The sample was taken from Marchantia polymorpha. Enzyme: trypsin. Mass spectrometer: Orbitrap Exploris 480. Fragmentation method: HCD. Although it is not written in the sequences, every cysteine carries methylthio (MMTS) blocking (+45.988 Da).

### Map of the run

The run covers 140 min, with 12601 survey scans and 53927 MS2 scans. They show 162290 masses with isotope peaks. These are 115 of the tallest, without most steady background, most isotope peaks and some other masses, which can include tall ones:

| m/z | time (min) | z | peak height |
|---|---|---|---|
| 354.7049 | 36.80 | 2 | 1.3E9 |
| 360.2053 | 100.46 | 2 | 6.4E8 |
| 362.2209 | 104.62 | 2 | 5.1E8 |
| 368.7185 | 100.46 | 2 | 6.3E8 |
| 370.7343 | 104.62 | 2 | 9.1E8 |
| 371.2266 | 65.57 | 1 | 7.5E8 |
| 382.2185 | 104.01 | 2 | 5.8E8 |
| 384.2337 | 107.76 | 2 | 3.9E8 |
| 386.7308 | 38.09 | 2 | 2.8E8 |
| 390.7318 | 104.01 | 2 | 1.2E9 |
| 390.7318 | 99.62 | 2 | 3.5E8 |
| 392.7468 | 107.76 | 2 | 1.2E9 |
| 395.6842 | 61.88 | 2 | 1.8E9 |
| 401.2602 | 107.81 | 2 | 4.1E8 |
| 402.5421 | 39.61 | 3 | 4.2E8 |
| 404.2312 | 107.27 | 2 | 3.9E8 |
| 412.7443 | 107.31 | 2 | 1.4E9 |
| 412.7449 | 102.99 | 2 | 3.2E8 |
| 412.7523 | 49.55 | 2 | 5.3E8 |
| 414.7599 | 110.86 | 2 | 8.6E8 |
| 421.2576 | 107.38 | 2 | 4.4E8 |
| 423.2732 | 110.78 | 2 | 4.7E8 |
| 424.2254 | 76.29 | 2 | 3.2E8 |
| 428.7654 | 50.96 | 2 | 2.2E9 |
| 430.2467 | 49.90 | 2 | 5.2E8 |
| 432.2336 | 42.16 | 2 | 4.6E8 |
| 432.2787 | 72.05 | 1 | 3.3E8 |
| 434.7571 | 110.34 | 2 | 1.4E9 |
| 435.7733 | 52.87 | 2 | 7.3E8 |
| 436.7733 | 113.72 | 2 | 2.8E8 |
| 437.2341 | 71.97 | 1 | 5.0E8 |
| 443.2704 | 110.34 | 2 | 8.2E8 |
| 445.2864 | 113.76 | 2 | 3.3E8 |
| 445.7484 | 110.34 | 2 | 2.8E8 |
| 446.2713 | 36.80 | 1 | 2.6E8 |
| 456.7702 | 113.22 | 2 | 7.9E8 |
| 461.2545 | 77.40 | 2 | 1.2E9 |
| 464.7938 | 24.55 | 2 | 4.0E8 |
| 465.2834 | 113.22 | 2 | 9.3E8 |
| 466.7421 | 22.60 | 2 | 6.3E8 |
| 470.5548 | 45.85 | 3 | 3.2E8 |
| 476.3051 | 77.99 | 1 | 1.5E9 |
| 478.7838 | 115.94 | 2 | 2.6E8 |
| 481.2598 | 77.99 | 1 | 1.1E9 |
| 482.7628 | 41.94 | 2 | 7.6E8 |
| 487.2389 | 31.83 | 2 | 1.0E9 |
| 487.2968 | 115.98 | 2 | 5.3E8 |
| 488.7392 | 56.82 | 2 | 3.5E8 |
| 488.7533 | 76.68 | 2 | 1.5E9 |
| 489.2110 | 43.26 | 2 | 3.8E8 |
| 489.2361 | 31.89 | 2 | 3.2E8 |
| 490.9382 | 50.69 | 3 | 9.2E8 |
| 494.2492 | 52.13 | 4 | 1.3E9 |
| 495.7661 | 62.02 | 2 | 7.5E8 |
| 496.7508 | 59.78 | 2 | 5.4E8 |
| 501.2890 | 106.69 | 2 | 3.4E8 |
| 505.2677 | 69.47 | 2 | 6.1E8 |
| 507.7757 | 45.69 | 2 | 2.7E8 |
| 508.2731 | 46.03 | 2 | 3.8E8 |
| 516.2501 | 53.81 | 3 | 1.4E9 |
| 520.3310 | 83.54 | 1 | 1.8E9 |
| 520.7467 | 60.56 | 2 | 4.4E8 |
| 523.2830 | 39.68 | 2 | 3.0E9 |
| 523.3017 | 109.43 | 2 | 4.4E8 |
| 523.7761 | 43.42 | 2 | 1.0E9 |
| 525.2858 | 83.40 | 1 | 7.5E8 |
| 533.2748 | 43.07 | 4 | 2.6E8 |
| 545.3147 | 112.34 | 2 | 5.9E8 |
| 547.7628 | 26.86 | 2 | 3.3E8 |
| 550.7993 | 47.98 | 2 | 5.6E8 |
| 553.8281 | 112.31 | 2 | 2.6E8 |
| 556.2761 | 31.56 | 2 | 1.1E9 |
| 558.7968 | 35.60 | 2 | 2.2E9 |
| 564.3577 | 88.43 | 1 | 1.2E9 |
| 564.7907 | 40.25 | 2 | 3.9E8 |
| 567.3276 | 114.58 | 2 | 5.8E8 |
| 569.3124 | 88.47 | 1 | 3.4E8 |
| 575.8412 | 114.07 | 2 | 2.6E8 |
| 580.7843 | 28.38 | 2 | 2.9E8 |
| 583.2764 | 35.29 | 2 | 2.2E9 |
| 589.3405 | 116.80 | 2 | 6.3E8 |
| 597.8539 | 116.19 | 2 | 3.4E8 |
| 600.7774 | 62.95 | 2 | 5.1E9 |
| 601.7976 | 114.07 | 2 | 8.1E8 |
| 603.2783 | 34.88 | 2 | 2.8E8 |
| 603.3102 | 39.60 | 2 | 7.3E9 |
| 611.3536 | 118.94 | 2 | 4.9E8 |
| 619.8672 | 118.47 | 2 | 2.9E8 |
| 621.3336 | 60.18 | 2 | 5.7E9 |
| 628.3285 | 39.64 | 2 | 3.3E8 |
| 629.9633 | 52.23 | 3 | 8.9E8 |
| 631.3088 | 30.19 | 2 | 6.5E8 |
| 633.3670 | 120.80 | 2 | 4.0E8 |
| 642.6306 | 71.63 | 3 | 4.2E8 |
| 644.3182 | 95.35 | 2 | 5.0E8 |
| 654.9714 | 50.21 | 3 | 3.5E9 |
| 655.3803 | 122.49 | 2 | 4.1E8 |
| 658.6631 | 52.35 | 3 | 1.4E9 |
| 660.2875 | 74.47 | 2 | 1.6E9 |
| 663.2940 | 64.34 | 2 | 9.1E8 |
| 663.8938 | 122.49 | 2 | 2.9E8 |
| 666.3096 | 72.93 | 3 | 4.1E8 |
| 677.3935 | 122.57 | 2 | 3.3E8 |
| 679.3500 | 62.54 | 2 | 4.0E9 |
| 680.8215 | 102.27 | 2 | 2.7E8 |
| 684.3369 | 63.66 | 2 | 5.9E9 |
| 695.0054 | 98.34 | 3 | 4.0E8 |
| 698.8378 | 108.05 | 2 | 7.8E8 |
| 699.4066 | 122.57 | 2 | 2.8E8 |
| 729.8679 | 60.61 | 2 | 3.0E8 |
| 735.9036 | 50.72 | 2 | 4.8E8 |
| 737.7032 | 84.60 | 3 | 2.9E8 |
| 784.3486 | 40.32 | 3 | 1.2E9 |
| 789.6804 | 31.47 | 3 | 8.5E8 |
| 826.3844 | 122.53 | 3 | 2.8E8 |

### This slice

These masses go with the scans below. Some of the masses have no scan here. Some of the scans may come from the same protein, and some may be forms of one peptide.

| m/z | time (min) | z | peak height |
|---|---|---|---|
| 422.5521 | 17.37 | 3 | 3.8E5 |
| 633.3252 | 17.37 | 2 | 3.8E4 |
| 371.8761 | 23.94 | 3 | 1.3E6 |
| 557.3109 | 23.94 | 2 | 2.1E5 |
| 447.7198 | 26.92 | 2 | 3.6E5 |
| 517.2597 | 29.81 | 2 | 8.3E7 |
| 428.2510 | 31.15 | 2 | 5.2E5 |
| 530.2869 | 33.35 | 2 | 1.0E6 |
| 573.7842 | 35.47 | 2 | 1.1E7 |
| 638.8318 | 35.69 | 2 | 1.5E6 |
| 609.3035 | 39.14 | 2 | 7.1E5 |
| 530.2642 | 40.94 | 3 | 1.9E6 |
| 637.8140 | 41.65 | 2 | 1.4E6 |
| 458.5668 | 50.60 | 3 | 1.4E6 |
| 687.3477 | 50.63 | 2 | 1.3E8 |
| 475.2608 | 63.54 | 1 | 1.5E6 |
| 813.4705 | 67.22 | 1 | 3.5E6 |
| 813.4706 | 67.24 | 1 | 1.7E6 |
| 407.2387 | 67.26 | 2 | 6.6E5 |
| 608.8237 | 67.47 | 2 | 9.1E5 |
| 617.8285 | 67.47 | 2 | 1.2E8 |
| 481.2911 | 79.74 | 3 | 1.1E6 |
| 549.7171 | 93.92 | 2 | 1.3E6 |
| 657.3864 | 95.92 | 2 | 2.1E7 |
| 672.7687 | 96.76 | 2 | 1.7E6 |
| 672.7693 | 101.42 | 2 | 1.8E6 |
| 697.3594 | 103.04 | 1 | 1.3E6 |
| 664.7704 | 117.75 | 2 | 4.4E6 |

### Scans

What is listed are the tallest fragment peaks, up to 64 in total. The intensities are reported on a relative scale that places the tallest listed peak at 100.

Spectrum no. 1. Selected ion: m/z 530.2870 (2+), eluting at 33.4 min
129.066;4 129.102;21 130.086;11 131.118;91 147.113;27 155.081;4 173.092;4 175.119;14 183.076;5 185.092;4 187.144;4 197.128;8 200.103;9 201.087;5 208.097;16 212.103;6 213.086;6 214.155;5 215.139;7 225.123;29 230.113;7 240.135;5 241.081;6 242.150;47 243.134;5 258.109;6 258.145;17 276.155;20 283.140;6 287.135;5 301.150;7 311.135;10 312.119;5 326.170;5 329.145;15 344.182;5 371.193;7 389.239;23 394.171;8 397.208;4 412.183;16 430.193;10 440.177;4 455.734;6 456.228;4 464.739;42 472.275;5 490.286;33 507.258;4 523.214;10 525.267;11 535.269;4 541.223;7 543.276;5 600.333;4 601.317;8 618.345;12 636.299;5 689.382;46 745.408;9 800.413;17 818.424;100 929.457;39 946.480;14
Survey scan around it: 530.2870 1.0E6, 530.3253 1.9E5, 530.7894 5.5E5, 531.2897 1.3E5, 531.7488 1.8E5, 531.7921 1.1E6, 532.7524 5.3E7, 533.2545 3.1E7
Peak labels: 147.113 = y1+ +K; 276.155 = y2+ +E; 389.239 = y3+ +L; 490.286 = y4+ +T; 618.345 = y5+ +Q; 689.382 = y6+ +A; 818.424 = y7+ +E; 946.480 = y8+ +Q; 242.150 = b2+ +LQ; 371.193 = b3+ +E; 129.102 = y1-H2O+; 130.086 = y1-NH3+; 258.145 = y2-H2O+; 472.275 = y4-H2O+; 600.333 = y5-H2O+; 601.317 = y5-NH3+; 800.413 = y7-H2O+; 929.457 = y8-NH3+; 464.739 = y8-H2O++; 225.123 = b2-NH3+; 214.155 = a2+; 173.092 = int EA-CO; 183.076 = int EA-H2O; 187.144 = int TL-CO; 197.128 = int TL-H2O; 200.103 = int AQ; 201.087 = int EA; 212.103 = int QT-H2O; 215.139 = int TL; 230.113 = int QT; 243.134 = int LE; 258.109 = int QE; 283.140 = int AQT-H2O; 301.150 = int AQT; 311.135 = int QEA-H2O; 326.170 = int TLE-H2O; 329.145 = int QEA; 344.182 = int TLE; 430.193 = int EAQT
Interpretation: LQEAQTLEK - 99%
Protein: Uncharacterized protein (AXG93_1881s1240, A0A176W5B2)

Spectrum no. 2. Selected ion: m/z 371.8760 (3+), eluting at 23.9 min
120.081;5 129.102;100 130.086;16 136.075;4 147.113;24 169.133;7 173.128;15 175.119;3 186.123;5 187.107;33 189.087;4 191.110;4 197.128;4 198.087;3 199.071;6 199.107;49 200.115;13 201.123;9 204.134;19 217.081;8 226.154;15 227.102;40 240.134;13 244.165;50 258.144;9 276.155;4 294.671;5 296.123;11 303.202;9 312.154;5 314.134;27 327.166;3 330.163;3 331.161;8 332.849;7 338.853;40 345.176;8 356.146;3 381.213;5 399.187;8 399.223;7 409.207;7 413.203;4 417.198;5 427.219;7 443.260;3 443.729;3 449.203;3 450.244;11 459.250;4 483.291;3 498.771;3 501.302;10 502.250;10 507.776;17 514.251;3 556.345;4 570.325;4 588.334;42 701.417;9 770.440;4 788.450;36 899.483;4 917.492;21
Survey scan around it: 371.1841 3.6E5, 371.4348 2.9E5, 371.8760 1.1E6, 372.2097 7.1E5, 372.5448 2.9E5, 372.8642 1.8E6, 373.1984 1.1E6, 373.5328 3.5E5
Peak labels: 147.113 = y1+ +K; 244.165 = y2+ +P; 501.302 = y4+ +EK; 588.334 = y5+ +S; 294.671 = y5++; 701.417 = y6+ +I; 788.450 = y7+ +S; 917.492 = y8+ +E; 459.250 = y8++; 507.776 = y9++ +P; 338.853 = y9+++; 197.128 = b2+ +VP; 413.203 = b4+ +ES; 129.102 = y1-H2O+; 130.086 = y1-NH3+; 226.154 = y2-H2O+; 483.291 = y4-H2O+; 570.325 = y5-H2O+; 770.440 = y7-H2O+; 899.483 = y8-H2O+; 450.244 = y8-H2O++; 498.771 = y9-H2O++; 427.219 = b8-NH3++; 169.133 = a2+; 296.123 = int PES-H2O; 312.154 = int ESI-H2O; 314.134 = int PES; 327.166 = int SEK-H2O; 330.163 = int ESI; 345.176 = int SEK; 417.198 = int ESIS; 514.251 = int PESIS
Interpretation: VPESISEKPK - 99%
Protein: Intron-binding protein aquarius (AXG93_1952s1110, A0A176WNA2)

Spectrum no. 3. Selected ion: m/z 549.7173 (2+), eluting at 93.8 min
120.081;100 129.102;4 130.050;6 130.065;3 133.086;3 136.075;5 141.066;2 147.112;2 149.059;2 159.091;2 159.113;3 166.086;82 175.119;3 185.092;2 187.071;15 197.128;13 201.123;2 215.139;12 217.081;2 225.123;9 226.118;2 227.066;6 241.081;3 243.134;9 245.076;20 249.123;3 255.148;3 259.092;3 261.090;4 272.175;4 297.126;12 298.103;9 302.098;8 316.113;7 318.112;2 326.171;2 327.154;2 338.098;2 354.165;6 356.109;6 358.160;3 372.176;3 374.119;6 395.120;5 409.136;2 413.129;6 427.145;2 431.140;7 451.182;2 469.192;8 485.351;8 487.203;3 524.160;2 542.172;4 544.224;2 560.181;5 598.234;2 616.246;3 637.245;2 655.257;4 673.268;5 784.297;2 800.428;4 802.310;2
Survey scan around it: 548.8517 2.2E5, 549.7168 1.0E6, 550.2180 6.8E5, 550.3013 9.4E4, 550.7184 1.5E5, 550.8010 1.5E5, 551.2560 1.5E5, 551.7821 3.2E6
Peak labels: 166.086 = y1+ +F; 297.126 = y2+ +M; 243.134 = b2+ +EL; 372.176 = b3+ +E; 487.203 = b4+ +D; 616.246 = b5+ +E; 673.268 = b6+ +G; 802.310 = b7+ +E; 225.123 = b2-H2O+; 354.165 = b3-H2O+; 469.192 = b4-H2O+; 598.234 = b5-H2O+; 655.257 = b6-H2O+; 784.297 = b7-H2O+; 215.139 = a2+; 187.071 = int EG; 217.081 = int ED-CO; 227.066 = int ED-H2O; 245.076 = int ED; 261.090 = int EM; 298.103 = int EGE-H2O; 302.098 = int DEG; 316.113 = int EGE; 318.112 = int GEM; 356.109 = int EDE-H2O; 358.160 = int LED; 374.119 = int EDE; 431.140 = int EDEG; 120.081 = imm(F)
Interpretation: ELEDEGEMF - 99%
Protein: Uncharacterized protein (AXG93_773s1860, A0A176WCI0)

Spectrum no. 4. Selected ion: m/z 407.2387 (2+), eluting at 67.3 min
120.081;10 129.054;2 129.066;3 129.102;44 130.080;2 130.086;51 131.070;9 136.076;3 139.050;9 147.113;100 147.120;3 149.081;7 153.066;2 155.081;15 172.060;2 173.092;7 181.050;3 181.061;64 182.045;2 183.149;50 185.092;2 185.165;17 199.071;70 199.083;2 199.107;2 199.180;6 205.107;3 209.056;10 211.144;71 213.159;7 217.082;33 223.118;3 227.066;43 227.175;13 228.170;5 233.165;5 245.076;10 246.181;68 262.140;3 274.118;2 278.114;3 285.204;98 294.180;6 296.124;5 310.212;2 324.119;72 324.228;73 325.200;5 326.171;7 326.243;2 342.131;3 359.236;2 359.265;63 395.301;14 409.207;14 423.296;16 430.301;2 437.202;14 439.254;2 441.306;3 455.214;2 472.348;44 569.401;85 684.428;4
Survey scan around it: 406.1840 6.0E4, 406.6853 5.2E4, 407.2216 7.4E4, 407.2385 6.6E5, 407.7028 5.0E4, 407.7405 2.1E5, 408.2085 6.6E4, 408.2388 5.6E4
Peak labels: 147.113 = y1+ +K; 246.181 = y2+ +V; 359.265 = y3+ +L; 472.348 = y4+ +L; 569.401 = y5+ +P; 285.204 = y5++; 684.428 = y6+ +D; 245.076 = b2+ +ED; 342.131 = b3+ +P; 455.214 = b4+ +L; 129.102 = y1-H2O+; 130.086 = y1-NH3+; 228.170 = y2-H2O+; 227.066 = b2-H2O+; 324.119 = b3-H2O+; 437.202 = b4-H2O+; 217.082 = a2+; 183.149 = int PL-CO; 185.165 = int LV-CO; 199.180 = int LL-CO; 211.144 = int PL; 213.159 = int LV; 227.175 = int LL; 324.228 = int PLL; 326.171 = int DPL; 326.243 = int LLV; 423.296 = int PLLV; 439.254 = int DPLL
Interpretation: EDPLLVK - 99%
Protein: Uncharacterized protein (AXG93_773s1860, A0A176WCI0)

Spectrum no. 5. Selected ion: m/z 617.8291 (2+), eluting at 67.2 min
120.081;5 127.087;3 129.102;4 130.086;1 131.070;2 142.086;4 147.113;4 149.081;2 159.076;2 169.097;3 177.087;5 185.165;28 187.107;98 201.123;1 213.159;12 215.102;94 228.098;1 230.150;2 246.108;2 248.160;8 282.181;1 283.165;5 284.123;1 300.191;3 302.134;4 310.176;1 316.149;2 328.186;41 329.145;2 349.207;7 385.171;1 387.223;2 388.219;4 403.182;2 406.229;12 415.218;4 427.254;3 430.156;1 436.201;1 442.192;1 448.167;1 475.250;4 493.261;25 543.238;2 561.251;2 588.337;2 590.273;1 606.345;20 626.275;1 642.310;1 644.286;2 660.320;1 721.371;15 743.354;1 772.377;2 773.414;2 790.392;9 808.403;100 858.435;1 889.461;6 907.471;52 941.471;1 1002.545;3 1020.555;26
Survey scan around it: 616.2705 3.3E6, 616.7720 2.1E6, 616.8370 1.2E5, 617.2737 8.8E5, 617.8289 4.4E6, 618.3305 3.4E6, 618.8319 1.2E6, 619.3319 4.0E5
Peak labels: 147.113 = y1+ +K; 248.160 = y2+ +T; 349.207 = y3+ +T; 406.229 = y4+ +G; 493.261 = y5+ +S; 606.345 = y6+ +I; 721.371 = y7+ +D; 808.403 = y8+ +S; 907.471 = y9+ +V; 1020.555 = y10+ +L; 215.102 = b2+ +DV; 328.186 = b3+ +L; 427.254 = b4+ +V; 129.102 = y1-H2O+; 130.086 = y1-NH3+; 230.150 = y2-H2O+; 388.219 = y4-H2O+; 475.250 = y5-H2O+; 588.337 = y6-H2O+; 790.392 = y8-H2O+; 889.461 = y9-H2O+; 1002.545 = y10-H2O+; 310.176 = b3-H2O+; 187.107 = a2+; 300.191 = a3+; 159.076 = int GT; 185.165 = int VL-CO; 201.123 = int IS; 213.159 = int VL; 228.098 = int SGT-H2O; 246.108 = int SGT; 284.123 = int VSD-H2O; 302.134 = int VSD; 316.149 = int SDI; 403.182 = int SDIS; 415.218 = int LVSD
Interpretation: DVLVSDISGTTK - 99%
Protein: Uncharacterized protein (AXG93_773s1860, A0A176WCI0)

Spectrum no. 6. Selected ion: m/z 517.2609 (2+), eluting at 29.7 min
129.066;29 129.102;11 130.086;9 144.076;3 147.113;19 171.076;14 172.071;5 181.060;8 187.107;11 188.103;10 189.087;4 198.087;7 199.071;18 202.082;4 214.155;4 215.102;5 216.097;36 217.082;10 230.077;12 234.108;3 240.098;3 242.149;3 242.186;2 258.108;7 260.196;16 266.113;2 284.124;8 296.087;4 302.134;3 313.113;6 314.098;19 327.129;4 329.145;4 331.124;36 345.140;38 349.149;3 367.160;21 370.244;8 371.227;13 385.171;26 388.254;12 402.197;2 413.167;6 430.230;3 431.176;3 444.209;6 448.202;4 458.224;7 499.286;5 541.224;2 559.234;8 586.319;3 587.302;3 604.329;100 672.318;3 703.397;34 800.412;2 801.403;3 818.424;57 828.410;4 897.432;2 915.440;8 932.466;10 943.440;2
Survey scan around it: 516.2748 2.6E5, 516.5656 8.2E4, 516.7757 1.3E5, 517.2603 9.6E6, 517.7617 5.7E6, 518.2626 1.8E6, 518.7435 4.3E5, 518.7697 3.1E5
Peak labels: 147.113 = y1+ +K; 260.196 = y2+ +I; 388.254 = y3+ +Q; 604.329 = y5+ +SE; 703.397 = y6+ +V; 818.424 = y7+ +D; 932.466 = y8+ +N; 216.097 = b2+ +TN; 331.124 = b3+ +D; 129.102 = y1-H2O+; 130.086 = y1-NH3+; 242.186 = y2-H2O+; 370.244 = y3-H2O+; 371.227 = y3-NH3+; 499.286 = y4-H2O+; 586.319 = y5-H2O+; 587.302 = y5-NH3+; 800.412 = y7-H2O+; 801.403 = y7-NH3+; 915.440 = y8-NH3+; 458.224 = y8-NH3++; 198.087 = b2-H2O+; 199.071 = b2-NH3+; 313.113 = b3-H2O+; 314.098 = b3-NH3+; 413.167 = b4-NH3+; 188.103 = a2+; 187.107 = int VS; 189.087 = int SE-CO; 202.082 = int ND-CO; 214.155 = int QI-CO; 215.102 = int DV; 217.082 = int SE; 230.077 = int ND; 240.098 = int EQ-H2O; 242.149 = int QI; 258.108 = int EQ; 284.124 = int DVS-H2O; 302.134 = int DVS; 327.129 = int SEQ-H2O; 329.145 = int NDV; 345.140 = int SEQ; 431.176 = int DVSE; 444.209 = int VSEQ
Interpretation: TNDVSEQIK - 99%
Protein: Uncharacterized protein (AXG93_773s1860, A0A176WCI0)

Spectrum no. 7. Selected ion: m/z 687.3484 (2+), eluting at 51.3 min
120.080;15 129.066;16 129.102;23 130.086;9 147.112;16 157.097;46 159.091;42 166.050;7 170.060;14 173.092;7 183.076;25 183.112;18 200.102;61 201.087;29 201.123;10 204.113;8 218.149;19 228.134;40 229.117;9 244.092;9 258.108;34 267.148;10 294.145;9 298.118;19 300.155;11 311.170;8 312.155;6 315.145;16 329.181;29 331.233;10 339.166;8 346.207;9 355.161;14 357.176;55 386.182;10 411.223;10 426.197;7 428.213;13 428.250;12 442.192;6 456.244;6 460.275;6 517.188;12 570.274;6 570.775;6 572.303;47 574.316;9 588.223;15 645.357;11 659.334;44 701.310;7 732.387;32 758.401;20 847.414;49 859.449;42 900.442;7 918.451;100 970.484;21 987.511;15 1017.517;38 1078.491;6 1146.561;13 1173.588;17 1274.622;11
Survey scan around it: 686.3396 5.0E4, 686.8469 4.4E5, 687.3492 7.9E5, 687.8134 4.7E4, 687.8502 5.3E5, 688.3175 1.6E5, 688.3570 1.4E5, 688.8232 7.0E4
Peak labels: 147.112 = y1+ +K; 218.149 = y2+ +A; 331.233 = y3+ +I; 460.275 = y4+ +E; 574.316 = y5+ +N; 645.357 = y6+ +A; 732.387 = y7+ +S; 847.414 = y8+ +D; 918.451 = y9+ +A; 1017.517 = y10+ +V; 1146.561 = y11+ +E; 1274.622 = y13+ +GA; 157.097 = b2+ +VG; 228.134 = b3+ +A; 357.176 = b4+ +E; 456.244 = b5+ +V; 130.086 = y1-NH3+; 201.123 = y2-NH3+; 900.442 = y9-H2O+; 339.166 = b4-H2O+; 129.102 = a2+; 329.181 = a4+; 428.250 = a5+; 129.066 = int GA; 173.092 = int AE-CO; 183.076 = int AE-H2O; 201.087 = int AE; 229.117 = int EV; 244.092 = int NE; 258.108 = int GAE; 300.155 = int AEV; 428.213 = int ANEI
Interpretation: VGAEVADSANEIAK - 99%
Protein: Uncharacterized protein (AXG93_773s1860, A0A176WCI0)

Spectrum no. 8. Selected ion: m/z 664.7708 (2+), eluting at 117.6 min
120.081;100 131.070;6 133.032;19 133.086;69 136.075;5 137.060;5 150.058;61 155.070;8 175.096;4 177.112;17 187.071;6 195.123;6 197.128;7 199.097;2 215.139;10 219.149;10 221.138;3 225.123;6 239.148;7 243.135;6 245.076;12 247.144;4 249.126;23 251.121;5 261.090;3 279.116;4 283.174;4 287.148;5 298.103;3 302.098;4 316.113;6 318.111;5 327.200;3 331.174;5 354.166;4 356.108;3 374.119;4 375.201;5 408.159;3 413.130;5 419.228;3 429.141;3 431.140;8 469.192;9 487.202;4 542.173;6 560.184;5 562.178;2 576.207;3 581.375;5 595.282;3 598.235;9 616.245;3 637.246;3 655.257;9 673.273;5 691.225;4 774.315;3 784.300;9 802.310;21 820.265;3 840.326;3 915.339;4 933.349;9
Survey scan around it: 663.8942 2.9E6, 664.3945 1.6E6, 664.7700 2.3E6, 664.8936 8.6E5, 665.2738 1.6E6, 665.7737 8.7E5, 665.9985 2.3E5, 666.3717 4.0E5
Relative to scan 3, this peptide measures about 230.11 Da heavier. Recurring here: scan 3's b2+, b4+, b5+, b6+ and b7+.
Peak labels: 150.058 = y1+ +M; 249.126 = y2+ +V; 243.135 = b2+ +EL; 487.202 = b4+ +ED; 616.245 = b5+ +E; 673.273 = b6+ +G; 802.310 = b7+ +E; 933.349 = b8+ +M; 225.123 = b2-H2O+; 354.166 = b3-H2O+; 469.192 = b4-H2O+; 598.235 = b5-H2O+; 655.257 = b6-H2O+; 784.300 = b7-H2O+; 915.339 = b8-H2O+; 215.139 = a2+; 774.315 = a7+; 187.071 = int EG; 219.149 = int FV-CO; 245.076 = int ED; 247.144 = int FV; 251.121 = int MF-CO; 261.090 = int EM; 279.116 = int MF; 298.103 = int EGE-H2O; 302.098 = int DEG; 316.113 = int EGE; 318.111 = int GEM; 356.108 = int EDE-H2O; 374.119 = int EDE; 408.159 = int EMF; 431.140 = int EDEG; 120.081 = imm(F)
Interpretation: ELEDEGEMFVM - 99%
Protein: Uncharacterized protein (AXG93_773s1860, A0A176WCI0)

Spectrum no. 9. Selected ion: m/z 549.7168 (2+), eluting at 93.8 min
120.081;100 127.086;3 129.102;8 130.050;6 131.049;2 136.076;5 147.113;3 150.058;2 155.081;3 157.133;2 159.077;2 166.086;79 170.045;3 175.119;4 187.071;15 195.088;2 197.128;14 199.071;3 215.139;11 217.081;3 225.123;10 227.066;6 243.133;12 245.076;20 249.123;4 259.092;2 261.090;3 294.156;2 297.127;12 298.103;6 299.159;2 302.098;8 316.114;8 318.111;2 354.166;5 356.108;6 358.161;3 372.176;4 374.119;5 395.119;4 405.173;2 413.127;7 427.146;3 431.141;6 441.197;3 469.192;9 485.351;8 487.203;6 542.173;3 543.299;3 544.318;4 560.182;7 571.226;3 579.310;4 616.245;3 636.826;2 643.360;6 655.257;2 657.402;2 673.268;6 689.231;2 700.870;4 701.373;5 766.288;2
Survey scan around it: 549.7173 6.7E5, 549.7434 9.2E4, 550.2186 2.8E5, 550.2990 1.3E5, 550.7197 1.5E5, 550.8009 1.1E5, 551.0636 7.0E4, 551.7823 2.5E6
The same precursor as scan 3 and at about the same time. Shared peaks include that scan's b2+, b3+, b4+, b5+, b6+, y1+ and y2+.
Peak labels: 166.086 = y1+ +F; 297.127 = y2+ +M; 243.133 = b2+ +EL; 372.176 = b3+ +E; 487.203 = b4+ +D; 616.245 = b5+ +E; 673.268 = b6+ +G; 225.123 = b2-H2O+; 354.166 = b3-H2O+; 469.192 = b4-H2O+; 655.257 = b6-H2O+; 215.139 = a2+; 159.077 = int EG-CO; 187.071 = int EG; 217.081 = int ED-CO; 227.066 = int ED-H2O; 245.076 = int ED; 261.090 = int EM; 298.103 = int EGE-H2O; 302.098 = int DEG; 316.114 = int EGE; 318.111 = int GEM; 356.108 = int EDE-H2O; 358.161 = int LED; 374.119 = int EDE; 431.141 = int EDEG; 120.081 = imm(F)
Interpretation: ELEDEGEMF - 99%
Protein: Uncharacterized protein (AXG93_773s1860, A0A176WCI0)

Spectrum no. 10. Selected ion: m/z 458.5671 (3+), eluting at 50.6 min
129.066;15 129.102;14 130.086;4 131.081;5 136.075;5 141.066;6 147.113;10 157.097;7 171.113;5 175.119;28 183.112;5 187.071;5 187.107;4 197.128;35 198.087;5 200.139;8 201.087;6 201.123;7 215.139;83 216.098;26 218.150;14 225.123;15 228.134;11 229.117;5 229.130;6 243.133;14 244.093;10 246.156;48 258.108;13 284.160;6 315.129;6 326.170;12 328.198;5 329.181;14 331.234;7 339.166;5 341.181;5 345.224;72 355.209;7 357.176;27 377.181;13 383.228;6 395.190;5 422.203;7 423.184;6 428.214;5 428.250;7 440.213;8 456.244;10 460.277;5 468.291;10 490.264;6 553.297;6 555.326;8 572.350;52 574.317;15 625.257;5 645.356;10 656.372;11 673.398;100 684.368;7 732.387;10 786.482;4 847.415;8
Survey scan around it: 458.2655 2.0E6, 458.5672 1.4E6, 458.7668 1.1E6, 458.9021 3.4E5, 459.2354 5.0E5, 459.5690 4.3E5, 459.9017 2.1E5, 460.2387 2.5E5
The same neutral mass as scan 7, in a different charge state. Recurring here: that scan's y1+, y2+, y3+, y4+, y5+, y6+, y7+ and y8+.
Peak labels: 147.113 = y1+ +K; 218.150 = y2+ +A; 331.234 = y3+ +I; 460.277 = y4+ +E; 574.317 = y5+ +N; 645.356 = y6+ +A; 732.387 = y7+ +S; 847.415 = y8+ +D; 157.097 = b2+ +VG; 228.134 = b3+ +A; 357.176 = b4+ +E; 456.244 = b5+ +V; 130.086 = y1-NH3+; 201.123 = y2-NH3+; 339.166 = b4-H2O+; 129.102 = a2+; 200.139 = a3+; 329.181 = a4+; 428.250 = a5+
Interpretation: VGAEVADSANEIAK - 99%
Protein: Uncharacterized protein (AXG93_773s1860, A0A176WCI0)

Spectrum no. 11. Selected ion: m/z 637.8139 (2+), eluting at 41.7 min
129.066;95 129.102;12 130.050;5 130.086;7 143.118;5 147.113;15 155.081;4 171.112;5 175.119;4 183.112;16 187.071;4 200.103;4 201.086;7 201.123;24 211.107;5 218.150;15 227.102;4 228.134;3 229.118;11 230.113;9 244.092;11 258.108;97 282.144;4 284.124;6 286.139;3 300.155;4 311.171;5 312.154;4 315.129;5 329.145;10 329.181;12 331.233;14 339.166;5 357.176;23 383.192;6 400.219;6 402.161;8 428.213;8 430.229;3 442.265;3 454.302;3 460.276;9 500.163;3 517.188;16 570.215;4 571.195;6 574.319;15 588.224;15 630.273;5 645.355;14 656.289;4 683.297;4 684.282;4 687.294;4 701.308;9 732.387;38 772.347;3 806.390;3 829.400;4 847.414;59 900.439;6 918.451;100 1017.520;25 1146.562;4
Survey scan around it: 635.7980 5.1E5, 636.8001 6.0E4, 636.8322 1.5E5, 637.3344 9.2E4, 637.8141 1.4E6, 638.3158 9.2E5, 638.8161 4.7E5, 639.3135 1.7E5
Compared with scan 10, the neutral mass is about 99.07 Da lighter. The peaks in common include that scan's y1+, y2+, y3+, y4+, y5+, y6+, y7+ and y8+. Moved by the same mass: that scan's b3+ to 129.066 (b2+ here), b4+ to 258.108 (b3+ here), b5+ to 357.176 (b4+ here).
Peak labels: 147.113 = y1+ +K; 218.150 = y2+ +A; 331.233 = y3+ +I; 460.276 = y4+ +E; 574.319 = y5+ +N; 645.355 = y6+ +A; 732.387 = y7+ +S; 847.414 = y8+ +D; 918.451 = y9+ +A; 1017.520 = y10+ +V; 1146.562 = y11+ +E; 129.066 = b2+ +GA; 258.108 = b3+ +E; 357.176 = b4+ +V; 428.213 = b5+ +A; 630.273 = b7+ +DS; 701.308 = b8+ +A; 129.102 = y1-H2O+; 130.086 = y1-NH3+; 201.123 = y2-NH3+; 442.265 = y4-H2O+; 829.400 = y8-H2O+; 900.439 = y9-H2O+; 339.166 = b4-H2O+; 683.297 = b8-H2O+; 230.113 = a3+; 329.181 = a4+; 400.219 = a5+; 143.118 = int VA-CO; 171.112 = int VA; 187.071 = int AD; 201.086 = int AE; 211.107 = int EV-H2O; 229.118 = int EV; 244.092 = int NE; 282.144 = int AEV-H2O; 286.139 = int VAD; 300.155 = int AEV; 315.129 = int ANE; 402.161 = int SANE
Interpretation: GAEVADSANEIAK - 99%
Protein: Uncharacterized protein (AXG93_773s1860, A0A176WCI0)

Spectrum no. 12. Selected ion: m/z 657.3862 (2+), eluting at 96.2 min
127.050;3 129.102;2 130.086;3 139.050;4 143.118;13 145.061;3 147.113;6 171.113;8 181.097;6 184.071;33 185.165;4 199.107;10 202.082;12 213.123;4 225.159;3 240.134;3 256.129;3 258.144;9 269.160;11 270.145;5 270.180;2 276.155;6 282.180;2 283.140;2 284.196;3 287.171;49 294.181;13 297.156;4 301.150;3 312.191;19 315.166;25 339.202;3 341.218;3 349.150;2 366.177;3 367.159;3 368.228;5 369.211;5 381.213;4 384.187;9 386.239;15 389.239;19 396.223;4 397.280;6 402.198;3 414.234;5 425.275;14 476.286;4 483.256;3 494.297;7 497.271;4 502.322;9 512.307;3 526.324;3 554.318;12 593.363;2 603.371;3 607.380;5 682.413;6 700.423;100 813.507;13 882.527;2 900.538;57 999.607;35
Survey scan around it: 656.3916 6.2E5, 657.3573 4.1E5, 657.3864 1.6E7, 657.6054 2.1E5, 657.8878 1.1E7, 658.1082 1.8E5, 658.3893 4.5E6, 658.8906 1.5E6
Peak labels: 147.113 = y1+ +K; 276.155 = y2+ +E; 389.239 = y3+ +L; 502.322 = y4+ +I; 603.371 = y5+ +T; 700.423 = y6+ +P; 813.507 = y7+ +I; 900.538 = y8+ +S; 999.607 = y9+ +V; 145.061 = b2+ +GS; 202.082 = b3+ +G; 315.166 = b4+ +L; 414.234 = b5+ +V; 129.102 = y1-H2O+; 130.086 = y1-NH3+; 258.144 = y2-H2O+; 682.413 = y6-H2O+; 882.527 = y8-H2O+; 127.050 = b2-H2O+; 184.071 = b3-H2O+; 297.156 = b4-H2O+; 396.223 = b5-H2O+; 483.256 = b6-H2O+; 287.171 = a4+; 386.239 = a5+; 143.118 = int GL-CO; 171.113 = int GL; 181.097 = int PT-H2O; 199.107 = int PT; 270.180 = int GLV; 294.181 = int IPT-H2O; 312.191 = int IPT; 425.275 = int IPTI; 554.318 = int PTILE
Interpretation: GSGLVSIPTILEK - 99%
Protein: Uncharacterized protein (AXG93_773s1860, A0A176WCI0)

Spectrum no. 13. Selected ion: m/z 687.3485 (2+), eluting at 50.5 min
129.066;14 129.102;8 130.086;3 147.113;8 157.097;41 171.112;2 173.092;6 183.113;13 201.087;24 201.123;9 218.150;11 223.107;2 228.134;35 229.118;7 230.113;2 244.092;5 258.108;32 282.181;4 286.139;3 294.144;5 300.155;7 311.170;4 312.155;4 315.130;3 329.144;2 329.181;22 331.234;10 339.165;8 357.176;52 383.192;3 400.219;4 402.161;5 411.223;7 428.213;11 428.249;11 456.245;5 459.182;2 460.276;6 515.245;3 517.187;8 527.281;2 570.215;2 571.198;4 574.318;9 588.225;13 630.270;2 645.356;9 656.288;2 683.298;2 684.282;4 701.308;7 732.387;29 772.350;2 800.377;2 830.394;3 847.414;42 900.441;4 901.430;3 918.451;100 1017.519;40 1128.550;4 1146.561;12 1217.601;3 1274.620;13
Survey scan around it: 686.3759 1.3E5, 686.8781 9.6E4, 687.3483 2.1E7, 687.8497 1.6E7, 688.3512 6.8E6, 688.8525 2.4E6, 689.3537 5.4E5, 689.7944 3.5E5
Same precursor as scan 7. Shared peaks include scan 7's y5+, y6+, y7+, y8+, y9+, y10+, y11+ and y13+.
Peak labels: 147.113 = y1+ +K; 218.150 = y2+ +A; 331.234 = y3+ +I; 460.276 = y4+ +E; 574.318 = y5+ +N; 645.356 = y6+ +A; 732.387 = y7+ +S; 847.414 = y8+ +D; 918.451 = y9+ +A; 1017.519 = y10+ +V; 1146.561 = y11+ +E; 1217.601 = y12+ +A; 1274.620 = y13+ +G; 157.097 = b2+ +VG; 228.134 = b3+ +A; 357.176 = b4+ +E; 456.245 = b5+ +V; 527.281 = b6+ +A; 800.377 = b9+ +DSA; 130.086 = y1-NH3+; 201.123 = y2-NH3+; 830.394 = y8-NH3+; 900.441 = y9-H2O+; 901.430 = y9-NH3+; 1128.550 = y11-H2O+; 339.165 = b4-H2O+; 129.102 = a2+; 329.181 = a4+; 428.249 = a5+; 129.066 = int GA; 171.112 = int VA; 173.092 = int AE-CO; 201.087 = int AE; 229.118 = int EV; 244.092 = int NE; 258.108 = int GAE; 286.139 = int VAD; 300.155 = int AEV; 315.130 = int ANE; 402.161 = int SANE; 428.213 = int ANEI
Interpretation: VGAEVADSANEIAK - 99%
Protein: Uncharacterized protein (AXG93_773s1860, A0A176WCI0)

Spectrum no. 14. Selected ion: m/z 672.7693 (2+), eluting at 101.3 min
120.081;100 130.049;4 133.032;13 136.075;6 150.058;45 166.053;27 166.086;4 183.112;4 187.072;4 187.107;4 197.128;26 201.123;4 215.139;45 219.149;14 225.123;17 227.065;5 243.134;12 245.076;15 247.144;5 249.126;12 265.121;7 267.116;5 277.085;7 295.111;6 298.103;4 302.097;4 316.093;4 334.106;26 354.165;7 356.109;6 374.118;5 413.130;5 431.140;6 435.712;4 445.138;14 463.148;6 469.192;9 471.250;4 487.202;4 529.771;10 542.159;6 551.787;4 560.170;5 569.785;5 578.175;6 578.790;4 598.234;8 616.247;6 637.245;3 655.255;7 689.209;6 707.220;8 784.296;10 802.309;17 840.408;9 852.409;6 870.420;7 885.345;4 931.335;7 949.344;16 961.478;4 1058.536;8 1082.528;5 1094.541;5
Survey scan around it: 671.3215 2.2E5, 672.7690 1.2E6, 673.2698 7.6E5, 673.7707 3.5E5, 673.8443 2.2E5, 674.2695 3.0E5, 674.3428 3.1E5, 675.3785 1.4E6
Relative to scan 8, the neutral mass is about 16.00 Da heavier. The peaks in common include that scan's b2+, b4+, b5+, b7+, y1+ and y2+. Moved by the same mass: scan 8's b8+ to 949.344.
Peak labels: 150.058 = y1+ +M; 249.126 = y2+ +V; 243.134 = b2+ +EL; 487.202 = b4+ +ED; 616.247 = b5+ +E; 802.309 = b7+ +GE; 949.344 = b8+ +M(ox); 225.123 = b2-H2O+; 354.165 = b3-H2O+; 469.192 = b4-H2O+; 598.234 = b5-H2O+; 655.255 = b6-H2O+; 784.296 = b7-H2O+; 885.345 = b8-CH4SO+; 931.335 = b8-H2O+; 215.139 = a2+; 187.072 = int EG; 219.149 = int FV-CO; 227.065 = int ED-H2O; 245.076 = int ED; 247.144 = int FV; 267.116 = int M(ox)F-CO; 277.085 = int EM(ox); 295.111 = int M(ox)F; 302.097 = int DEG; 316.093 = int GEM(ox)-H2O; 334.106 = int GEM(ox); 356.109 = int EDE-H2O; 374.118 = int EDE; 431.140 = int EDEG; 463.148 = int EGEM(ox); 120.081 = imm(F)
Interpretation: ELEDEGEM(ox)FVM - 99%
Protein: Uncharacterized protein (AXG93_773s1860, A0A176WCI0)

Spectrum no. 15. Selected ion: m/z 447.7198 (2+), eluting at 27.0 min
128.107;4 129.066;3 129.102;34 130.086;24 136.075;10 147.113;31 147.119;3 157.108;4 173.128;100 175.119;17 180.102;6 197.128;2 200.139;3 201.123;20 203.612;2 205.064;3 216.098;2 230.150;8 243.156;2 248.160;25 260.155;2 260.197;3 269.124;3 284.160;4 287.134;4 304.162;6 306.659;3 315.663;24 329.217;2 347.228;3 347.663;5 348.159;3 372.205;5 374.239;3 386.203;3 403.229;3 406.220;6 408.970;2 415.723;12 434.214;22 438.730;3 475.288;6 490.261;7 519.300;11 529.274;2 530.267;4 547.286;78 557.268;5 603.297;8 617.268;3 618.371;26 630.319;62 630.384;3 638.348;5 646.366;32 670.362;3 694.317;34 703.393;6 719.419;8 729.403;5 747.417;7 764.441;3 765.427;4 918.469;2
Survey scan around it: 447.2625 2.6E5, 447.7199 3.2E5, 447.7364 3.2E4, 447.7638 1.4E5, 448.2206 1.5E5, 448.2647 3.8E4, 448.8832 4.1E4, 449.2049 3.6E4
Peak labels: 175.119 = y1+ +R; 304.162 = y2+ +E; 403.229 = y3+ +V; 490.261 = y4+ +S; 547.286 = y5+ +G; 694.317 = y6+ +M(ox); 347.663 = y6++; 201.123 = b2+ +SL; 348.159 = b3+ +M(ox); 157.108 = y1-H2O+; 287.134 = y2-NH3+; 386.203 = y3-NH3+; 529.274 = y5-H2O+; 630.319 = y6-CH4SO+; 315.663 = y6-CH4SO++; 284.160 = b3-CH4SO+; 173.128 = a2+; 415.723 = precursor-CH4SO++
Interpretation: SLM(ox)GSVER - 99%
Protein: Uncharacterized protein (AXG93_1881s1240, A0A176W5B2)
Probably co-isolated: RNYLVTK/2 at m/z 447.26, with 147.113 = y1+; 248.160 = y2+; 347.228 = y3+; 434.214 = b3+; 646.366 = b5+; 747.417 = b6+

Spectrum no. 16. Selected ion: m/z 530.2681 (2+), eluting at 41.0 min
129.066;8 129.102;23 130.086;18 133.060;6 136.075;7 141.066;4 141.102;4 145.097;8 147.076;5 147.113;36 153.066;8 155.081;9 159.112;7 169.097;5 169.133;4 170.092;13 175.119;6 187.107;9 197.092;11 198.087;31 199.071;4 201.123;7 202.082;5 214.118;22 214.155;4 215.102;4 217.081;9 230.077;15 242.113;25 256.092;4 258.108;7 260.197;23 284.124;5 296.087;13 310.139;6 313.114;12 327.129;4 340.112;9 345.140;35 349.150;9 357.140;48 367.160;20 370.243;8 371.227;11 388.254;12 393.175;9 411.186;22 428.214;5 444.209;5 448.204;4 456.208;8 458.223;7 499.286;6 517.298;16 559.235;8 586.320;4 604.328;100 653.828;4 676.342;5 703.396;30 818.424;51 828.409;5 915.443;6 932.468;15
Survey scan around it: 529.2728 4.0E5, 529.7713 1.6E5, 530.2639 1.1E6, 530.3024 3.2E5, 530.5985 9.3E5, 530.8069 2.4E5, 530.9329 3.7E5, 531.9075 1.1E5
Against scan 6, this peptide measures about 26.01 Da heavier. Recurring here: that scan's y1+, y2+, y3+, y5+, y6+, y7+ and y8+. Shifted by that mass: scan 6's b2+ to 242.113, b3+ to 357.140.
Peak labels: 147.113 = y1+ +K; 260.197 = y2+ +I; 388.254 = y3+ +Q; 517.298 = y4+ +E; 604.328 = y5+ +S; 703.396 = y6+ +V; 818.424 = y7+ +D; 932.468 = y8+ +N; 242.113 = b2+ +(+26)-TN; 357.140 = b3+ +D; 456.208 = b4+ +V; 129.102 = y1-H2O+; 130.086 = y1-NH3+; 370.243 = y3-H2O+; 371.227 = y3-NH3+; 499.286 = y4-H2O+; 586.320 = y5-H2O+; 915.443 = y8-NH3+; 458.223 = y8-NH3++; 340.112 = b3-NH3+; 214.118 = a2+; 428.214 = a4+; 159.112 = int VS-CO; 169.097 = int VS-H2O; 187.107 = int VS; 199.071 = int SE-H2O; 202.082 = int ND-CO; 215.102 = int DV; 217.081 = int SE; 230.077 = int ND; 258.108 = int EQ; 327.129 = int SEQ-H2O; 345.140 = int SEQ; 444.209 = int VSEQ
Interpretation: (+26)-TNDVSEQIK - 85%
Protein: Uncharacterized protein (AXG93_773s1860, A0A176WCI0)

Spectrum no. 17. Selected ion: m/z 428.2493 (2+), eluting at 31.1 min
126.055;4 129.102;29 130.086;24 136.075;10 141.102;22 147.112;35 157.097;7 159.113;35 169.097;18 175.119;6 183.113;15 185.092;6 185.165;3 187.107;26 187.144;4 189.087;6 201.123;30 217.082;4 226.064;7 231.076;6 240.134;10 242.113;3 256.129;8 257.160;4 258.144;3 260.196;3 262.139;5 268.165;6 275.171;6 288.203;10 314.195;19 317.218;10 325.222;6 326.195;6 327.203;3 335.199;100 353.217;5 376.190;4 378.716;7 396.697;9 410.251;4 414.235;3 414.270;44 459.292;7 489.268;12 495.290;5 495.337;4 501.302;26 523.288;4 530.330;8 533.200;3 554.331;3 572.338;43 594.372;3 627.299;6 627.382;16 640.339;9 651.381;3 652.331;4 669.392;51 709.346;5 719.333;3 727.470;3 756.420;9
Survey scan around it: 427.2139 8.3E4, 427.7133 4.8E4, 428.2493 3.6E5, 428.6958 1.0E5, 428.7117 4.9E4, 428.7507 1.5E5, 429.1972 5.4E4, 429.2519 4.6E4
Peak labels: 147.112 = y1+ +K; 260.196 = y2+ +L; 317.218 = y3+ +G; 414.270 = y4+ +P; 501.302 = y5+ +S; 572.338 = y6+ +A; 669.392 = y7+ +P; 335.199 = y7++; 756.420 = y8+ +S; 378.716 = y8++; 187.107 = b2+ +VS; 129.102 = y1-H2O+; 130.086 = y1-NH3+; 554.331 = y6-H2O+; 651.381 = y7-H2O+; 326.195 = y7-H2O++; 169.097 = b2-H2O+; 159.113 = a2+; 157.097 = int SP-CO; 185.092 = int SP; 242.113 = int SPG; 256.129 = int SPA; 268.165 = int PGL; 523.288 = int PASPGL
Interpretation: VSPASPGLK - 99%
Protein: Uncharacterized protein (AXG93_1881s1240, A0A176W5B2)

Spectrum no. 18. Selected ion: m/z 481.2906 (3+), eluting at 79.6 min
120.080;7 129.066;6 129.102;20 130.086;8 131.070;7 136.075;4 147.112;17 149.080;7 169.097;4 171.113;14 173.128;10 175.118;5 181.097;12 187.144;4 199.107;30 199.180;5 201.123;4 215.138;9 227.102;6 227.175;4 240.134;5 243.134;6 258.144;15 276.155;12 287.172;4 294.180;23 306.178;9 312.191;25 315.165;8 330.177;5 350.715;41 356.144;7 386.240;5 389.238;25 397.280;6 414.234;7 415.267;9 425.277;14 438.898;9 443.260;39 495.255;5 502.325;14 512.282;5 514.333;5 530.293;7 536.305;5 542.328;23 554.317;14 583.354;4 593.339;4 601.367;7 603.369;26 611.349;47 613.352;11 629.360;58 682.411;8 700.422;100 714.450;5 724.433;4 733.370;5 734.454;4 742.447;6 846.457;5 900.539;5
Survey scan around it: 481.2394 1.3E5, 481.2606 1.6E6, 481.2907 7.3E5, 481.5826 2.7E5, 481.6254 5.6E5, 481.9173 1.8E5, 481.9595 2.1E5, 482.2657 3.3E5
Against scan 12, the neutral mass is about 128.09 Da heavier. The peaks in common include scan 12's y1+, y2+, y3+, y4+, y5+, y6+ and y8+. Moved by the same mass: that scan's b3+ to 330.177 (b4+ here), b4+ to 443.260 (b5+ here), b5+ to 542.328 (b6+ here).
Peak labels: 147.112 = y1+ +K; 276.155 = y2+ +E; 389.238 = y3+ +L; 502.325 = y4+ +I; 603.369 = y5+ +T; 700.422 = y6+ +P; 350.715 = y6++; 900.539 = y8+ +SI; 330.177 = b4+; 443.260 = b5+ +L; 542.328 = b6+ +V; 629.360 = b7+ +S; 742.447 = b8+ +I; 129.102 = y1-H2O+; 130.086 = y1-NH3+; 258.144 = y2-H2O+; 682.411 = y6-H2O+; 169.097 = b2-NH3+; 611.349 = b7-H2O+; 306.178 = b7-H2O++; 724.433 = b8-H2O+; 415.267 = a5+; 514.333 = a6+; 601.367 = a7+; 714.450 = a8+; 171.113 = int GL; 173.128 = int SI-CO; 181.097 = int PT-H2O; 187.144 = int TI-CO; 199.107 = int PT; 199.180 = int IL-CO; 201.123 = int SI; 215.138 = int TI; 227.175 = int IL; 243.134 = int LE; 294.180 = int IPT-H2O; 312.191 = int IPT; 315.165 = int GSGL; 425.277 = int IPTI; 554.317 = int PTILE
Interpretation: KGSGLVSIPTILEK - 99%
Protein: Uncharacterized protein (AXG93_773s1860, A0A176WCI0)

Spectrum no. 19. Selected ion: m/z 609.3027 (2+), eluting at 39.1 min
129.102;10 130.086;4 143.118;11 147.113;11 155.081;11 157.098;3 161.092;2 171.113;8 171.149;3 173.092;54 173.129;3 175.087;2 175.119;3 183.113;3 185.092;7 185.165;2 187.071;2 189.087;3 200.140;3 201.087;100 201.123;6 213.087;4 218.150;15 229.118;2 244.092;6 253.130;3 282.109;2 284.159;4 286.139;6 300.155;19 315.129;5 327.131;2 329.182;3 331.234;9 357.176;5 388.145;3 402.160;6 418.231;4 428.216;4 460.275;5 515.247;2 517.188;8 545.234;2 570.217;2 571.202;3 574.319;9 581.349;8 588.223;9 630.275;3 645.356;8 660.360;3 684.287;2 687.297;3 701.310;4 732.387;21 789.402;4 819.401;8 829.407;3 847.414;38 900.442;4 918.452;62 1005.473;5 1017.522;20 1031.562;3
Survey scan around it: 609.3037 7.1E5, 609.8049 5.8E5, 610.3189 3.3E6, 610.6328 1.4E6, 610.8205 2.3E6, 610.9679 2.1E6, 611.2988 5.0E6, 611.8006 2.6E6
Compared with scan 11, the neutral mass is about 57.02 Da lighter. Recurring here: scan 11's y3+, y4+, y5+, y6+, y7+, y8+, y9+ and y10+. Moved by the same mass: that scan's b3+ to 201.087 (b2+ here), b4+ to 300.155 (b3+ here).
Peak labels: 147.113 = y1+ +K; 218.150 = y2+ +A; 331.234 = y3+ +I; 460.275 = y4+ +E; 574.319 = y5+ +N; 645.356 = y6+ +A; 732.387 = y7+ +S; 847.414 = y8+ +D; 918.452 = y9+ +A; 1017.522 = y10+ +V; 201.087 = b2+ +AE; 300.155 = b3+ +V; 129.102 = y1-H2O+; 130.086 = y1-NH3+; 200.140 = y2-H2O+; 201.123 = y2-NH3+; 829.407 = y8-H2O+; 900.442 = y9-H2O+; 173.092 = a2+; 143.118 = int VA-CO; 171.113 = int VA; 187.071 = int AD; 229.118 = int EV; 244.092 = int NE; 286.139 = int VAD; 315.129 = int ANE; 357.176 = int NEI; 388.145 = int DSAN; 402.160 = int SANE; 428.216 = int ANEI
Interpretation: AEVADSANEIAK - 99%
Protein: Uncharacterized protein (AXG93_773s1860, A0A176WCI0)

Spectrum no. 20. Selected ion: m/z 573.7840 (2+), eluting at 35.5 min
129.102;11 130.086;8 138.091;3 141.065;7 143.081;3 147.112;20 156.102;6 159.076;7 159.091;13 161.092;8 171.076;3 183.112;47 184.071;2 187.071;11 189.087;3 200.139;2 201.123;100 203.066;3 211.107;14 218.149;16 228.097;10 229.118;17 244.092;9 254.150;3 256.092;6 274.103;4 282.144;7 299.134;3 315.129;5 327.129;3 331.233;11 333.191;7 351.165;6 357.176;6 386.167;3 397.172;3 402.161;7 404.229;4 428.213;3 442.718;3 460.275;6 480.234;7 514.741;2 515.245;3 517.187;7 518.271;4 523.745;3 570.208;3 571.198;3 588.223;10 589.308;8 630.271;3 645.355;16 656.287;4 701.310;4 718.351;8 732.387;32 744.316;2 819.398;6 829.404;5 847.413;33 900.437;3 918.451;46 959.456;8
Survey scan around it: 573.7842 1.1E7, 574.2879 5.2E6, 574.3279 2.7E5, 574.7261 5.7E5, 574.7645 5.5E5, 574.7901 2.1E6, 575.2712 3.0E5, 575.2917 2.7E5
Compared with scan 19, this peptide measures about 71.04 Da lighter. The peaks in common include that scan's y1+, y2+, y3+, y4+, y6+, y7+, y8+ and y9+. Shifted by that mass: scan 19's b3+ to 229.118 (b2+ here).
Peak labels: 147.112 = y1+ +K; 218.149 = y2+ +A; 331.233 = y3+ +I; 460.275 = y4+ +E; 645.355 = y6+ +AN; 732.387 = y7+ +S; 847.413 = y8+ +D; 918.451 = y9+ +A; 229.118 = b2+ +EV; 129.102 = y1-H2O+; 130.086 = y1-NH3+; 200.139 = y2-H2O+; 829.404 = y8-H2O+; 900.437 = y9-H2O+; 211.107 = b2-H2O+; 282.144 = b3-H2O+; 397.172 = b4-H2O+; 201.123 = a2+; 141.065 = int SA-H2O; 159.076 = int SA; 187.071 = int AD; 203.066 = int DS; 244.092 = int NE; 256.092 = int ADS-H2O; 274.103 = int ADS; 315.129 = int ANE; 357.176 = int NEI; 402.161 = int SANE; 428.213 = int ANEI
Interpretation: EVADSANEIAK - 99%
Protein: Uncharacterized protein (AXG93_773s1860, A0A176WCI0)

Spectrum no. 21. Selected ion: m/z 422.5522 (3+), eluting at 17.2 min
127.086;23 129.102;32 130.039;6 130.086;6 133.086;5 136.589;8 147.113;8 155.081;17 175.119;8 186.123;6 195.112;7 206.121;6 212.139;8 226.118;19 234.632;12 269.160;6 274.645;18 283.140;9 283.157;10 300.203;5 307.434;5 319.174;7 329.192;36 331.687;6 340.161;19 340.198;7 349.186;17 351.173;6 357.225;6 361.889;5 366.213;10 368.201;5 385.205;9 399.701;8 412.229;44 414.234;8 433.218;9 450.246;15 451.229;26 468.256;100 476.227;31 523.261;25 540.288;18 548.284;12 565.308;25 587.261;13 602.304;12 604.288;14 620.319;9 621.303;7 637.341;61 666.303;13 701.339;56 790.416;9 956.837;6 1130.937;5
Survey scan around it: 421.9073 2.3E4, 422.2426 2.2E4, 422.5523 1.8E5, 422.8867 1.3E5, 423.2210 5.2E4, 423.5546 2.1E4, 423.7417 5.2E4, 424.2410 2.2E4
Peak labels: 175.119 = y1+ +R; 136.589 = y2++ +P; 329.192 = y3+ +G; 476.227 = y4+ +M(ox); 604.288 = y5+ +Q; 701.339 = y6+ +P; 351.173 = y6++; 399.701 = y7++ +P; 186.123 = b2+ +KG; 206.121 = b4++ +PQ; 468.256 = b5+ +G; 234.632 = b5++; 565.308 = b6+ +P; 283.157 = b6++; 331.687 = b7++ +P; 790.416 = b8+ +Q; 412.229 = y4-CH4SO+; 540.288 = y5-CH4SO+; 587.261 = y5-NH3+; 637.341 = y6-CH4SO+; 319.174 = y6-CH4SO++; 133.086 = b3-H2O++; 450.246 = b5-H2O+; 451.229 = b5-NH3+; 226.118 = b5-NH3++; 548.284 = b6-NH3+; 274.645 = b6-NH3++; 127.086 = int GP-CO; 155.081 = int GP; 195.112 = int PP; 283.140 = int GPQ; 340.161 = int GPQG
Interpretation: KGPQGPPQM(ox)GPR - 99%
Protein: Photosystem I reaction center subunit VI, chloroplastic (AXG93_1838s1400, A0A176WF41)

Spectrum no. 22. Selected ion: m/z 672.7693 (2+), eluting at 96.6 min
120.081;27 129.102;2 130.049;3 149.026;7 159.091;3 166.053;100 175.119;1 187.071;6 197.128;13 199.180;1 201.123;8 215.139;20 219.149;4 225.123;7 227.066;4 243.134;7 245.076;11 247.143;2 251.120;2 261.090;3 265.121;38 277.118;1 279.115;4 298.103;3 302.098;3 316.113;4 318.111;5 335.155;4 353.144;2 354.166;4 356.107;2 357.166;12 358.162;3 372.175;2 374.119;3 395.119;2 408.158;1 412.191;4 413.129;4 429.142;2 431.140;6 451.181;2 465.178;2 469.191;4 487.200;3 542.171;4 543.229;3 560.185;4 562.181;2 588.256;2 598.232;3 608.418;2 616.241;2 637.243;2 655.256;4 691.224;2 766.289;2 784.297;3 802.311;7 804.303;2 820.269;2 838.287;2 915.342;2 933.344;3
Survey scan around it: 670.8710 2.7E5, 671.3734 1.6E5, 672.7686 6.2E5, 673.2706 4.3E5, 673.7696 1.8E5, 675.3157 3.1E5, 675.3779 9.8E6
The same precursor as scan 14, but 5 min earlier. A modification may sit on another residue here, which would move the fragments between the two sites. Recurring here: scan 14's b2+, b4+, b5+ and b7+.
Peak labels: 166.053 = y1+ +M(ox); 265.121 = y2+ +V; 412.191 = y3+ +F; 543.229 = y4+ +M; 243.134 = b2+ +EL; 372.175 = b3+ +E; 487.200 = b4+ +D; 616.241 = b5+ +E; 802.311 = b7+ +GE; 933.344 = b8+ +M; 201.123 = y2-CH4SO+; 225.123 = b2-H2O+; 354.166 = b3-H2O+; 469.191 = b4-H2O+; 598.232 = b5-H2O+; 655.256 = b6-H2O+; 784.297 = b7-H2O+; 915.342 = b8-H2O+; 215.139 = a2+; 187.071 = int EG; 219.149 = int FV-CO; 227.066 = int ED-H2O; 245.076 = int ED; 247.143 = int FV; 251.120 = int MF-CO; 261.090 = int EM; 279.115 = int MF; 298.103 = int EGE-H2O; 302.098 = int DEG; 316.113 = int EGE; 318.111 = int GEM; 356.107 = int EDE-H2O; 358.162 = int LED; 374.119 = int EDE; 408.158 = int EMF; 431.140 = int EDEG; 465.178 = int GEMF; 120.081 = imm(F)
Interpretation: ELEDEGEMFVM(ox) - 99%
Protein: Uncharacterized protein (AXG93_773s1860, A0A176WCI0)

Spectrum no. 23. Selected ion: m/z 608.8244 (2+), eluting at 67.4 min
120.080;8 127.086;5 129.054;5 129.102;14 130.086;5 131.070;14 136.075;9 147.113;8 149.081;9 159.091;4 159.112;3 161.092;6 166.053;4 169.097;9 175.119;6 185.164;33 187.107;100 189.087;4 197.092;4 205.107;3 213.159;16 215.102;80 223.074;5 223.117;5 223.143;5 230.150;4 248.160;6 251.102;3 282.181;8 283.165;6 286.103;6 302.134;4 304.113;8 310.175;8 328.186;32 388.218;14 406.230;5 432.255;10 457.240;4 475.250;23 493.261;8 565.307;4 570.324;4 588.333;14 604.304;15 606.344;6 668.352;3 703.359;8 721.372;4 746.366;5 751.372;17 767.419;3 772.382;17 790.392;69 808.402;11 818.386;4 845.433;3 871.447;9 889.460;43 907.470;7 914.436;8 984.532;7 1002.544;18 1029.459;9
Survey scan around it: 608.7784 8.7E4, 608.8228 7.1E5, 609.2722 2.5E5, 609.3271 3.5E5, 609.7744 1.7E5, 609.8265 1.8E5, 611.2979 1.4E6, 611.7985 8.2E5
Peak labels: no ion series assigned
Interpretation: unknown

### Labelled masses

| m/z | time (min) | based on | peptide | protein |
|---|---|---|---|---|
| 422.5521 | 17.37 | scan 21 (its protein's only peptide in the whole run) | KGPQGPPQM(ox)GPR | Photosystem I reaction center subunit VI, chloroplastic (A0A176WF41) (rests on one peptide) |
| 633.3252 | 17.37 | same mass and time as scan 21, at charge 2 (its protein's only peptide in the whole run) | KGPQGPPQM(ox)GPR | Photosystem I reaction center subunit VI, chloroplastic (A0A176WF41) (rests on one peptide) |
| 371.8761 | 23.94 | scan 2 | VPESISEKPK | Intron-binding protein aquarius (A0A176WNA2) |
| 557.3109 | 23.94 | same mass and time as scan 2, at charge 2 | VPESISEKPK | Intron-binding protein aquarius (A0A176WNA2) |
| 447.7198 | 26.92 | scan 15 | SLM(ox)GSVER | Uncharacterized protein (A0A176W5B2) |
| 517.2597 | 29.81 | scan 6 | TNDVSEQIK | Uncharacterized protein (A0A176WCI0) |
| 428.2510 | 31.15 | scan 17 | VSPASPGLK | Uncharacterized protein (A0A176W5B2) |
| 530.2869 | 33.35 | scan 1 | LQEAQTLEK | Uncharacterized protein (A0A176W5B2) |
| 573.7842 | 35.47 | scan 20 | EVADSANEIAK | Uncharacterized protein (A0A176WCI0) |
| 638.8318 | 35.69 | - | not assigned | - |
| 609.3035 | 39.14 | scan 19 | AEVADSANEIAK | Uncharacterized protein (A0A176WCI0) |
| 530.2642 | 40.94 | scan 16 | (+26)-TNDVSEQIK | Uncharacterized protein (A0A176WCI0) |
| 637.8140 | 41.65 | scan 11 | GAEVADSANEIAK | Uncharacterized protein (A0A176WCI0) |
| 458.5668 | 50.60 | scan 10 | VGAEVADSANEIAK | Uncharacterized protein (A0A176WCI0) |
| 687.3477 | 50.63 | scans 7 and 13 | VGAEVADSANEIAK | Uncharacterized protein (A0A176WCI0) |
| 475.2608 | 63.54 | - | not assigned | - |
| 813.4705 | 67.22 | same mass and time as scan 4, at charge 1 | EDPLLVK | Uncharacterized protein (A0A176WCI0) |
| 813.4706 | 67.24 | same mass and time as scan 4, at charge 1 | EDPLLVK | Uncharacterized protein (A0A176WCI0) |
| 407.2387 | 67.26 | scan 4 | EDPLLVK | Uncharacterized protein (A0A176WCI0) |
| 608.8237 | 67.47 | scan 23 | not assigned | - |
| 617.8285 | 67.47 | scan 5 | DVLVSDISGTTK | Uncharacterized protein (A0A176WCI0) |
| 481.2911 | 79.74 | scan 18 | KGSGLVSIPTILEK | Uncharacterized protein (A0A176WCI0) |
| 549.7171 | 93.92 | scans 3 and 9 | ELEDEGEMF | Uncharacterized protein (A0A176WCI0) |
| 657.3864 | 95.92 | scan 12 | GSGLVSIPTILEK | Uncharacterized protein (A0A176WCI0) |
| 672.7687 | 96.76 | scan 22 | ELEDEGEMFVM(ox) | Uncharacterized protein (A0A176WCI0) |
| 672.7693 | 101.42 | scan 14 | ELEDEGEM(ox)FVM | Uncharacterized protein (A0A176WCI0) |
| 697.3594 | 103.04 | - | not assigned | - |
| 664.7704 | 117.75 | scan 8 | ELEDEGEMFVM | Uncharacterized protein (A0A176WCI0) |

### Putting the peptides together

- Scans 1, 15 and 17: 3 peptides of Uncharacterized protein (AXG93_1881s1240, A0A176W5B2). These scans cover residues 299-307, 1830-1837 and 1839-1847 of its 1871 residues.
- Scans 3, 4, 5, 6, 7, 8, 9, 10, 11, 12, 13, 14, 16, 18, 19, 20 and 22: 11 peptides of Uncharacterized protein (AXG93_773s1860, A0A176WCI0). These scans cover residues 4-12, 15-21, 26-62 and 66-79 of its 400 residues.